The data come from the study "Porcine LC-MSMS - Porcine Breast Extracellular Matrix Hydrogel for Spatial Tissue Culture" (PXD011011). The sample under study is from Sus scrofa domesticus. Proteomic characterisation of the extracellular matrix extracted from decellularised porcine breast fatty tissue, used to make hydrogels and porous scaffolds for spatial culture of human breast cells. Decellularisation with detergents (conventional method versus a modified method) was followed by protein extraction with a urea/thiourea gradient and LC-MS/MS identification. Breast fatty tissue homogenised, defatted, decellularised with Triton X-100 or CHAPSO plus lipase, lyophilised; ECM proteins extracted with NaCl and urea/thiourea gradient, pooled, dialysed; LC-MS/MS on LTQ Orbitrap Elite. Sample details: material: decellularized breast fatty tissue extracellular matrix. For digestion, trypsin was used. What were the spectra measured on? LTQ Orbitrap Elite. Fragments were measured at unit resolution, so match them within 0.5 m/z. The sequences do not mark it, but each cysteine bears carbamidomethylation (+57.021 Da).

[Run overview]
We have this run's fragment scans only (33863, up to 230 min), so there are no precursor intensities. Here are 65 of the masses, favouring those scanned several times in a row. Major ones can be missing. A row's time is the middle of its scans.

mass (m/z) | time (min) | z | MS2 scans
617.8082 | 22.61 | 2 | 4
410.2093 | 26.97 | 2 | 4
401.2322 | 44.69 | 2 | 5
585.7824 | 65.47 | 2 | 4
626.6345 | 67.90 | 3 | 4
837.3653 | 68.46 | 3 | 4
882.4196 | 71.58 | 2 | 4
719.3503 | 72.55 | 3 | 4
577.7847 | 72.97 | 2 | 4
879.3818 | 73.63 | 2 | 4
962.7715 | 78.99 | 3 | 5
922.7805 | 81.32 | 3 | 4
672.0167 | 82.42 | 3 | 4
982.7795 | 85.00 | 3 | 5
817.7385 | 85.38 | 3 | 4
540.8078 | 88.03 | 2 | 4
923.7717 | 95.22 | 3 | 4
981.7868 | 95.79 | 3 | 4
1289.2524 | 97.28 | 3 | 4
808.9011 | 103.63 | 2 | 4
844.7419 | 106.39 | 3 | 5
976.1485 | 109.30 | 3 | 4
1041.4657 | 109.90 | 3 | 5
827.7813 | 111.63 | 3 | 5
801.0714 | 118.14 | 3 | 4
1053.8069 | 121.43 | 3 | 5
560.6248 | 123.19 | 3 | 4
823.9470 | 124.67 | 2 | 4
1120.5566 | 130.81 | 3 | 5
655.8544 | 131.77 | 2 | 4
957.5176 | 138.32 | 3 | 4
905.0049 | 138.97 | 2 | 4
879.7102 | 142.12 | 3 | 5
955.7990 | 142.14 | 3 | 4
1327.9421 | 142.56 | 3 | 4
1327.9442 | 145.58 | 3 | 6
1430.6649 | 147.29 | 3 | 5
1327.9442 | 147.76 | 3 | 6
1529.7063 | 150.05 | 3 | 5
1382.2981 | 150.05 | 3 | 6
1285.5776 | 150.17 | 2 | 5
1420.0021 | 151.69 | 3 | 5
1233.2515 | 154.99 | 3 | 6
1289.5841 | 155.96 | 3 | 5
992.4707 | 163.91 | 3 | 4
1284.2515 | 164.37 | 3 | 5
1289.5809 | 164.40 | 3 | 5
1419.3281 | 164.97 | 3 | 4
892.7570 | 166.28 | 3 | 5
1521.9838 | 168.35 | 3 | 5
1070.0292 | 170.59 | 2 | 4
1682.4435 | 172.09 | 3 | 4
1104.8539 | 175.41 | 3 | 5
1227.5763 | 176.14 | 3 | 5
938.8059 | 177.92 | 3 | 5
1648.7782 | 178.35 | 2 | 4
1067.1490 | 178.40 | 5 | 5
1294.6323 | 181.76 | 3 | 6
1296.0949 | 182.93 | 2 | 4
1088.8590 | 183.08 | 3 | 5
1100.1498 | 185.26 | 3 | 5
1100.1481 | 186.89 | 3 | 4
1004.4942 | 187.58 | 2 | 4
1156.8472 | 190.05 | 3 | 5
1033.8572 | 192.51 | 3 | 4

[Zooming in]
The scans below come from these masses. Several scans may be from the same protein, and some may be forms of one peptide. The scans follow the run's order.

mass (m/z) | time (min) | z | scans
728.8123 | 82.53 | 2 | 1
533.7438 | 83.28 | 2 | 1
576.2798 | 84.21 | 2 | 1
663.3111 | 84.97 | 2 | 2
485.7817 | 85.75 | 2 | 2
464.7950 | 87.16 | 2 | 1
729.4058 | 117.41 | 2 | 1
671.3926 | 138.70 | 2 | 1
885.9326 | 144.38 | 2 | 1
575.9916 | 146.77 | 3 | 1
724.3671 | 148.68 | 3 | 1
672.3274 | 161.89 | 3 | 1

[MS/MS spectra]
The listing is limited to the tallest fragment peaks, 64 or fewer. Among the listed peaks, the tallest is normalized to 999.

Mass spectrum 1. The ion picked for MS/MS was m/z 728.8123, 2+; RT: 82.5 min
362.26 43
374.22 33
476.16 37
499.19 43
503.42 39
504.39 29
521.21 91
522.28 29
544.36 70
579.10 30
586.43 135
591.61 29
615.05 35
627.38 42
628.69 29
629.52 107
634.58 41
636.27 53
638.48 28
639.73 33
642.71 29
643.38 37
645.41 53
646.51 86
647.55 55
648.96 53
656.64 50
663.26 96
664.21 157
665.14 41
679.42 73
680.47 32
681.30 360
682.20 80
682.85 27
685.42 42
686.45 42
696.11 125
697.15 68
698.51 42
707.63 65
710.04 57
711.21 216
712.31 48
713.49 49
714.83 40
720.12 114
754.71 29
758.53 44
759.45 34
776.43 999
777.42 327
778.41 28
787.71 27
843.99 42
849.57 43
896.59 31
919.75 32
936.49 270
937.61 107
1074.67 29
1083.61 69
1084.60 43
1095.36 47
Candidate peptides:
1. GSNDFCPPGYNTK, 99%
Source protein: Decorin (DCN, Q9XSD9)
Fragment ions: 362.26 [y3], 374.22 [b4], 521.21 [b5], 522.28 [b5 iso1], 663.26 [b6-H2O], 664.21 [b6-NH3], 665.14 [b6-NH3 iso1], 679.42 [y6], 680.47 [y6 iso1], 681.30 [b6], 682.20 [b6 iso1], 720.12 [precursor-H2O 2+], 758.53 [y7-H2O], 776.43 [y7], 777.42 [y7 iso1], 936.49 [y8], 937.61 [y8 iso1], 1083.61 [y9], 1084.60 [y9 iso1]

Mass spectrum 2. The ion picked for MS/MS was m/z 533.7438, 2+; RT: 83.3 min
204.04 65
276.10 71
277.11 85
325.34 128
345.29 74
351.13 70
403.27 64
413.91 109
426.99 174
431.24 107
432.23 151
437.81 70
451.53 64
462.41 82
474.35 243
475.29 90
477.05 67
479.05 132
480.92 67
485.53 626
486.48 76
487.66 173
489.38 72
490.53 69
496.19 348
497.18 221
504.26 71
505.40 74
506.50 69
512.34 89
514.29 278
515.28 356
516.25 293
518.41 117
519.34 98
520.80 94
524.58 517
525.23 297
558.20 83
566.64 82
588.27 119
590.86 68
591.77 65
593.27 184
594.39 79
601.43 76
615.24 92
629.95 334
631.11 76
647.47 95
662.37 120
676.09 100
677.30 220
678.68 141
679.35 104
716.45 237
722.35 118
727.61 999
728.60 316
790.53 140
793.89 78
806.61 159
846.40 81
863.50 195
Candidate peptides:
1. SSGIENGAFQG, 99%
Source protein: Decorin (DCN, Q9XSD9)
Fragment ions: 345.29 [b4], 351.13 [y3], 474.35 [b5], 475.29 [b5 iso1], 524.58 [precursor-H2O 2+], 588.27 [b6], 593.27 [y6], 594.39 [y6 iso1], 716.45 [b8], 722.35 [y7], 846.40 [b9-NH3], 863.50 [b9]

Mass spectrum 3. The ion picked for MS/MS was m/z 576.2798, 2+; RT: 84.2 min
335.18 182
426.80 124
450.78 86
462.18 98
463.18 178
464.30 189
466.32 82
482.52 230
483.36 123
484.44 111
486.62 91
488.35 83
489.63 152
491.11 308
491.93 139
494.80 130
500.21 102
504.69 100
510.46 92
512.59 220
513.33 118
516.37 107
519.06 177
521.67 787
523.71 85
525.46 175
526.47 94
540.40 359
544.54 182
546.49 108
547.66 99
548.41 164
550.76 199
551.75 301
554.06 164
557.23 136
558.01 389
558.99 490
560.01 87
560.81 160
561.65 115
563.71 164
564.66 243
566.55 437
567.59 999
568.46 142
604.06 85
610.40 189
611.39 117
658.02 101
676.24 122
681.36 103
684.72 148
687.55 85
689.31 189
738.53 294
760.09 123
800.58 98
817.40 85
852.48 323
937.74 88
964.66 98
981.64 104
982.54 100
Candidate peptides:
1. GIENGAFQGMK, 99%
Source protein: Decorin (DCN, Q9XSD9)
Fragment ions: 335.18 [y3], 463.18 [y4], 491.11 [y9 2+], 567.59 [precursor-H2O 2+], 610.40 [y5], 681.36 [y6], 689.31 [b7], 738.53 [y7], 817.40 [b8], 852.48 [y8], 981.64 [y9]

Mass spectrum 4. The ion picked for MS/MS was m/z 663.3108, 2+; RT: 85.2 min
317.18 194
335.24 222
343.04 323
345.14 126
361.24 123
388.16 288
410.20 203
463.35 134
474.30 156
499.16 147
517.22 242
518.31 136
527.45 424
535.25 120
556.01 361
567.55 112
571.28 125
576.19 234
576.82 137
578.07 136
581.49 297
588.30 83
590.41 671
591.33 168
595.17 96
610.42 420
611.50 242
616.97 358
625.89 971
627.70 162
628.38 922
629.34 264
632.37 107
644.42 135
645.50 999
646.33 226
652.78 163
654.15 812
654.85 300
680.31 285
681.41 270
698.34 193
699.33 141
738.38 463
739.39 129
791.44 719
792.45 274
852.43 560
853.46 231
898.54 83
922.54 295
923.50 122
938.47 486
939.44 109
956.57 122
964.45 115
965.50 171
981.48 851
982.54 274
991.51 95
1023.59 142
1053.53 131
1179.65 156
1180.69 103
Against scan 3, this peptide measures about 174.06 Da heavier. The peaks in common include that scan's y3, y4, y5, y6, y7, y8 and y9. Moved by the same mass: that scan's b8 to 991.51 (b10 here).
Candidate peptides:
1. SSGIENGAFQGMK, 99%
Source protein: Decorin (DCN, Q9XSD9)
Fragment ions: 317.18 [a4 or y3-H2O], 335.24 [y3], 345.14 [b4], 463.35 [y4], 474.30 [b5], 571.28 [b6-NH3], 588.30 [b6], 610.42 [y5], 654.15 [precursor-H2O 2+], 681.41 [y6], 698.34 [b8-H2O], 738.38 [y7], 739.39 [y7 iso1], 852.43 [y8], 853.46 [y8 iso1], 964.45 [y9-NH3], 981.48 [y9], 982.54 [y9 iso1], 991.51 [b10], 1179.65 [b12], 1180.69 [b12 iso1]

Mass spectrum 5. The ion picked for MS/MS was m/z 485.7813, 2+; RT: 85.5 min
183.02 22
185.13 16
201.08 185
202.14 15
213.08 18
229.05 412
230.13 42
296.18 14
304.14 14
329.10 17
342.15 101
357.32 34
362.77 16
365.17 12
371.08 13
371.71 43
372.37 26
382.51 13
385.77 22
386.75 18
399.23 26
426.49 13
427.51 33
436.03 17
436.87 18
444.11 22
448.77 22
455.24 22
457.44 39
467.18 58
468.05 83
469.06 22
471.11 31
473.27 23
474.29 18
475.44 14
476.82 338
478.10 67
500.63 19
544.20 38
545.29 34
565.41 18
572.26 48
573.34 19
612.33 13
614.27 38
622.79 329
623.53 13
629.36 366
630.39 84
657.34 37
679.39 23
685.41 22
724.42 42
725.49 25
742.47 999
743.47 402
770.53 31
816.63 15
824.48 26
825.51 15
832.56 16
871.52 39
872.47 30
Candidate peptides:
1. VELGTNPLK, 99%
Source protein: Decorin (DCN, Q9XSD9)
Fragment ions: 201.08 [a2], 229.05 [b2], 342.15 [b3], 357.32 [y3], 371.71 [y7 2+], 399.23 [b4], 476.82 [precursor-H2O 2+], 572.26 [y5], 573.34 [y5 iso1], 614.27 [b6], 629.36 [y6], 630.39 [y6 iso1], 724.42 [y7-H2O], 725.49 [y7-H2O iso1], 742.47 [y7], 743.47 [y7 iso1], 824.48 [b8], 825.51 [b8 iso1], 871.52 [y8]

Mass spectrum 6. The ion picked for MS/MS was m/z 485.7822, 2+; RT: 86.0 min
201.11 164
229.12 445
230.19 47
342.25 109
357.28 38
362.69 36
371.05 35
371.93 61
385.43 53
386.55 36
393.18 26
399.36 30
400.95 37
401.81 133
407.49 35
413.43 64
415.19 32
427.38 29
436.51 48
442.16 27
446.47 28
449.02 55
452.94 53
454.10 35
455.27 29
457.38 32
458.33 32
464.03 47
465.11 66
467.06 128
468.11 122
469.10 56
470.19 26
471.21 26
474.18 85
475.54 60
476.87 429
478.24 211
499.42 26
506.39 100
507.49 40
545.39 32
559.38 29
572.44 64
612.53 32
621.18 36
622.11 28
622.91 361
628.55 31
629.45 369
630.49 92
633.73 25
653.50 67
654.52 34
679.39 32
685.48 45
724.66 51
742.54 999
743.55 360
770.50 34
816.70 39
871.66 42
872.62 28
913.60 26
The same precursor as scan 5. Recurring here: scan 5's b2, b3, b4, y3, y5, y6, y7 and y8.
Candidate peptides:
1. VELGTNPLK, 99%
Source protein: Decorin (DCN, Q9XSD9)
Fragment ions: 201.11 [a2], 229.12 [b2], 342.25 [b3], 357.28 [y3], 399.36 [b4], 476.87 [precursor-H2O 2+], 572.44 [y5], 629.45 [y6], 630.49 [y6 iso1], 742.54 [y7], 743.55 [y7 iso1], 871.66 [y8], 872.62 [y8 iso1]

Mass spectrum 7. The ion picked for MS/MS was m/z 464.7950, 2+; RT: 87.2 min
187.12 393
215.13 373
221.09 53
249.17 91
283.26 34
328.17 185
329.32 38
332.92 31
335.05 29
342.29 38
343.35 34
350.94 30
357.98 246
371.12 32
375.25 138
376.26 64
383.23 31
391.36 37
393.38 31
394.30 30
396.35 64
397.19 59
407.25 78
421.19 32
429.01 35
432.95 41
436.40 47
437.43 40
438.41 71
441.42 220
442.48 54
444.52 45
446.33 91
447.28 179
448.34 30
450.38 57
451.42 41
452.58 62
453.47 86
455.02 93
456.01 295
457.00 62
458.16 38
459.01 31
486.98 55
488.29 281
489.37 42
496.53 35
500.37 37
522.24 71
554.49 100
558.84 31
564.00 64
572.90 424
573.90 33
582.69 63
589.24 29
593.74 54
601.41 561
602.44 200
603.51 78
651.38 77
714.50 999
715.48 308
Candidate peptides:
1. TLILINNK, 95%
Source protein: Decorin (DCN, Q9XSD9)
Fragment ions: 187.12 [a2], 215.13 [b2], 328.17 [b3], 357.98 [y6 2+], 375.25 [y3], 441.42 [b4], 442.48 [b4 iso1], 456.01 [precursor-H2O 2+], 488.29 [y4], 489.37 [y4 iso1], 554.49 [b5], 601.41 [y5], 602.44 [y5 iso1], 714.50 [y6], 715.48 [y6 iso1]

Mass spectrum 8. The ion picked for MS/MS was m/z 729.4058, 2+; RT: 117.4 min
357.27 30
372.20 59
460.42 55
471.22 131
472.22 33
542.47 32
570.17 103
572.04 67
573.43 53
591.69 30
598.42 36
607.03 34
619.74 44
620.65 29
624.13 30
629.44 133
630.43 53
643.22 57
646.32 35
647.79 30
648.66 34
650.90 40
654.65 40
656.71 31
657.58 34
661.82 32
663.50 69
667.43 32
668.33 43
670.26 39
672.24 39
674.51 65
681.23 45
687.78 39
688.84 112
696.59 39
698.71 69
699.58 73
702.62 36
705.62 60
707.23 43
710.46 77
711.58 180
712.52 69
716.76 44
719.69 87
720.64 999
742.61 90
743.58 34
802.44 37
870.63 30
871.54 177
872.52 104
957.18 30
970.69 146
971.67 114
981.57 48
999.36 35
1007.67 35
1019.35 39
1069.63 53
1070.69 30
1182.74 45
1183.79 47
Compared with scan 6, this peptide measures about 487.25 Da heavier. Shared peaks include scan 6's y3, y6, y7 and y8.
Candidate peptides:
1. QM(ox)IVVELGTNPLK, 99%
Source protein: Decorin (DCN, Q9XSD9)
Fragment ions: 357.27 [y3], 372.20 [b3-NH3], 460.42 [a4], 471.22 [y4 or b4-NH3], 570.17 [b5-NH3], 629.44 [y6], 630.43 [y6 iso1], 720.64 [precursor-H2O 2+], 742.61 [y7], 743.58 [y7 iso1], 871.54 [y8], 872.52 [y8 iso1], 970.69 [y9], 971.67 [y9 iso1], 1069.63 [y10], 1070.69 [y10 iso1], 1182.74 [y11]

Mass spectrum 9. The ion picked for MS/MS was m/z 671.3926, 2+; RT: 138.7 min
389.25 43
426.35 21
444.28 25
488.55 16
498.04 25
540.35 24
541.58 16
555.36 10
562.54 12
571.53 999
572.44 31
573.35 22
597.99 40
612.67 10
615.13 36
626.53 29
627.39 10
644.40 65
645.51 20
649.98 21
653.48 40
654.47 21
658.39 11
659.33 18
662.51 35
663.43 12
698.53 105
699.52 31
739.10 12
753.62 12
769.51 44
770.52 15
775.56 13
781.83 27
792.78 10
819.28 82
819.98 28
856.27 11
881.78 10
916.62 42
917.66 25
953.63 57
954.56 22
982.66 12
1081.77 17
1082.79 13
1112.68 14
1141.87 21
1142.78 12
Candidate peptides:
1. ISPGAFAPLVKLE, 99%
Source protein: Decorin (DCN, Q9XSD9)
Fragment ions: 389.25 [y3], 426.35 [b5], 571.53 [y11 2+], 573.35 [b6], 615.13 [y12 2+], 626.53 [b7-H2O], 627.39 [b7-H2O iso1], 644.40 [b7], 645.51 [b7 iso1], 662.51 [precursor-H2O 2+], 698.53 [y6], 699.52 [y6 iso1], 769.51 [y7], 770.52 [y7 iso1], 916.62 [y8], 917.66 [y8 iso1], 953.63 [b10], 954.56 [b10 iso1]

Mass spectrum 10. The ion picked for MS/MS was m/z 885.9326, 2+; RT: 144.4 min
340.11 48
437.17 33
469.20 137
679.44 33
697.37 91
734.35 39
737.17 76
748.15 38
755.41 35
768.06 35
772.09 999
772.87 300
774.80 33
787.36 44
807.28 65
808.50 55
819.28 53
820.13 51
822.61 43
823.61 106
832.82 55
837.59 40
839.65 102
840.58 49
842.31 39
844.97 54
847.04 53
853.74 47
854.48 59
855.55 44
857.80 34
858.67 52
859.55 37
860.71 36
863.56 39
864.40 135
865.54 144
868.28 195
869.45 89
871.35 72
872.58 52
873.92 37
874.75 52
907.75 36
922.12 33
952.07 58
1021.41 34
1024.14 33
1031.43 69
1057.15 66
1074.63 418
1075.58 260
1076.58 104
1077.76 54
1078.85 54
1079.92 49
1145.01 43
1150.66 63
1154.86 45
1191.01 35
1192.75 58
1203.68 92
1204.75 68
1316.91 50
Candidate peptides:
1. EVPELEPLGPMCPFR, 99%
Source protein: Decorin (DCN, Q9XSD9)
Fragment ions: 437.17 [b4-H2O], 679.44 [b6-H2O], 697.37 [b6], 772.09 [y13 2+], 807.28 [y6], 864.40 [y7], 1074.63 [y9], 1075.58 [y9 iso1], 1192.75 [b11], 1203.68 [y10], 1204.75 [y10 iso1]

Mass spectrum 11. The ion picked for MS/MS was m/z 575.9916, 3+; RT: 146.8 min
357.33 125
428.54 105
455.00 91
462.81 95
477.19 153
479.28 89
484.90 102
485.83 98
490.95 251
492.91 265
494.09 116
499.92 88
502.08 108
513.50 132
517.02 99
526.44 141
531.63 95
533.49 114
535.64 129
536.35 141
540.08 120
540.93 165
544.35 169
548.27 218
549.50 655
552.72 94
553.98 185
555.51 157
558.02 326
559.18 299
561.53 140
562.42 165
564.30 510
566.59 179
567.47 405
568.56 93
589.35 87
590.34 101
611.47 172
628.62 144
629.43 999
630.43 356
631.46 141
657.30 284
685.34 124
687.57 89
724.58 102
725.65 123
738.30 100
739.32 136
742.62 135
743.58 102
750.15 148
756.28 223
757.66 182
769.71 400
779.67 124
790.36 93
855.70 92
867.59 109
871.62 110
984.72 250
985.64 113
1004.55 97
Against scan 6, the neutral mass is about 755.40 Da heavier. Recurring here: that scan's y3, y6, y7 and y8. Shifted by that mass: scan 6's b2 to 984.72 (b9 here).
Candidate peptides:
1. GLNQMIVVELGTNPLK, 90%
Source protein: Decorin (DCN, Q9XSD9)
Fragment ions: 357.33 [y3], 428.54 [b8 2+], 492.91 [b9 2+], 535.64 [y10 2+], 544.35 [b5], 549.50 [b10 2+], 628.62 [b12 2+], 629.43 [y6], 630.43 [y6 iso1], 657.30 [b6 or y12 2+], 742.62 [y7], 769.71 [y14-H2O 2+], 871.62 [y8], 984.72 [b9], 985.64 [b9 iso1]

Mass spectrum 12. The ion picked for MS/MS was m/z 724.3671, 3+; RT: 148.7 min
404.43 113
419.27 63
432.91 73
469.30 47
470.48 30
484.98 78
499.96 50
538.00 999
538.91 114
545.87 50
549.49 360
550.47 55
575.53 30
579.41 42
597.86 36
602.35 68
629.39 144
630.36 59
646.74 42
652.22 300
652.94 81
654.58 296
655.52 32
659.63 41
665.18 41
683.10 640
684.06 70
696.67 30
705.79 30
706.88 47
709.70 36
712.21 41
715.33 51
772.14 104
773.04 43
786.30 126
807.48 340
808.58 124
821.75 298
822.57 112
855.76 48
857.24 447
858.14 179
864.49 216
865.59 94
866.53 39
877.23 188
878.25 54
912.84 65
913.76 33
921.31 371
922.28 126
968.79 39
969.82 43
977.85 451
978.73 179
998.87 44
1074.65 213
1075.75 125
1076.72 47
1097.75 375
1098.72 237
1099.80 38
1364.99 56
Compared with scan 10, this peptide measures about 400.23 Da heavier. Recurring here: that scan's y6, y7, y9 and y13 2+. Shifted by that mass: that scan's b6 to 1097.75 (b9 here).
Candidate peptides:
1. RFPEVPELEPLGPMCPFR, 99%
Source protein: Decorin (DCN, Q9XSD9)
Fragment ions: 404.43 [y6 2+], 419.27 [y3], 432.91 [y7 2+], 484.98 [b8 2+], 538.00 [y9 2+], 549.49 [b9 2+], 579.41 [y4], 597.86 [b10 2+], 602.35 [y10 2+], 629.39 [b5], 630.36 [b5 iso1], 654.58 [b11 2+], 683.10 [b12 2+], 772.14 [y13 2+], 807.48 [y6], 808.58 [y6 iso1], 821.75 [y14 2+], 864.49 [y7], 865.59 [y7 iso1], 877.23 [b15 2+ or y15-H2O 2+], 1074.65 [y9], 1075.75 [y9 iso1], 1097.75 [b9], 1098.72 [b9 iso1]

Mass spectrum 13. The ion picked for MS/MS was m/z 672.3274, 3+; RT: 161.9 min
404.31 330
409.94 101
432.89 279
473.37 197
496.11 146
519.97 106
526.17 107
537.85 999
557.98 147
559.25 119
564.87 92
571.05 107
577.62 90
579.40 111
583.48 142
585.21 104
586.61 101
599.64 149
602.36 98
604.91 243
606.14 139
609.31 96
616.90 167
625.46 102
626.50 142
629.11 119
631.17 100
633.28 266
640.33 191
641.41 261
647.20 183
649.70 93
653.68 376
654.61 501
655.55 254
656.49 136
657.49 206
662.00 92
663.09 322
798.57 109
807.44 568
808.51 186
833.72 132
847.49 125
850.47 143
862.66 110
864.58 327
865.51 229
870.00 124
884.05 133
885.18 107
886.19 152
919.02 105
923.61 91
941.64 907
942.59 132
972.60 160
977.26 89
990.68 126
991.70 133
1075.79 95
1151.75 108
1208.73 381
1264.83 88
Compared with scan 12, this peptide measures about 156.12 Da lighter. Shared peaks include that scan's y4, y6, y6 2+, y7, y7 2+, y9 2+ and y10 2+. Shifted by that mass, divided by the ion's charge: that scan's b5 to 473.37 (b4 here), b9 to 941.64 (b8 here), b10 2+ to 519.97 (b9 2+ here), b12 2+ to 604.91 (b11 2+ here).
Candidate peptides:
1. FPEVPELEPLGPMCPFR, 99%
Source protein: Decorin (DCN, Q9XSD9)
Fragment ions: 404.31 [y6 2+], 432.89 [y7 2+], 473.37 [b4], 519.97 [b9 2+], 537.85 [y9 2+], 579.40 [y4], 602.36 [y10 2+], 604.91 [b11 2+], 653.68 [b12 2+], 807.44 [y6], 808.51 [y6 iso1], 847.49 [b15 2+ or y7-NH3], 864.58 [y7], 865.51 [y7 iso1], 886.19 [y15 2+], 941.64 [b8], 942.59 [b8 iso1], 1151.75 [b10], 1208.73 [b11]

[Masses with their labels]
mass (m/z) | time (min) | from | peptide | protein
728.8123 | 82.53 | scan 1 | GSNDFCPPGYNTK | DCN
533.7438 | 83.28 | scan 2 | SSGIENGAFQG | DCN
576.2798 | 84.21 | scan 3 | GIENGAFQGMK | DCN
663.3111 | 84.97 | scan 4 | SSGIENGAFQGMK | DCN
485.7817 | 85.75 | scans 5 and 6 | VELGTNPLK | DCN
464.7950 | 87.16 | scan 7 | TLILINNK | DCN
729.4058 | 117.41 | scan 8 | QM(ox)IVVELGTNPLK | DCN
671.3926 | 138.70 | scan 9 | ISPGAFAPLVKLE | DCN
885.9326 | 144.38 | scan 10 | EVPELEPLGPMCPFR | DCN
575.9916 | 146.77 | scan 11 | GLNQMIVVELGTNPLK | DCN
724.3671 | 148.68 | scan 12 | RFPEVPELEPLGPMCPFR | DCN
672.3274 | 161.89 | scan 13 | FPEVPELEPLGPMCPFR | DCN

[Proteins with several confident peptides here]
- Scans 1, 2, 3, 4, 5, 6, 7, 8, 9, 10, 11, 12 and 13: 12 peptides of Decorin (DCN, Q9XSD9). These scans cover residues 41-58, 110-117, 121-133, 173-201 and 309-321 of its 360 residues.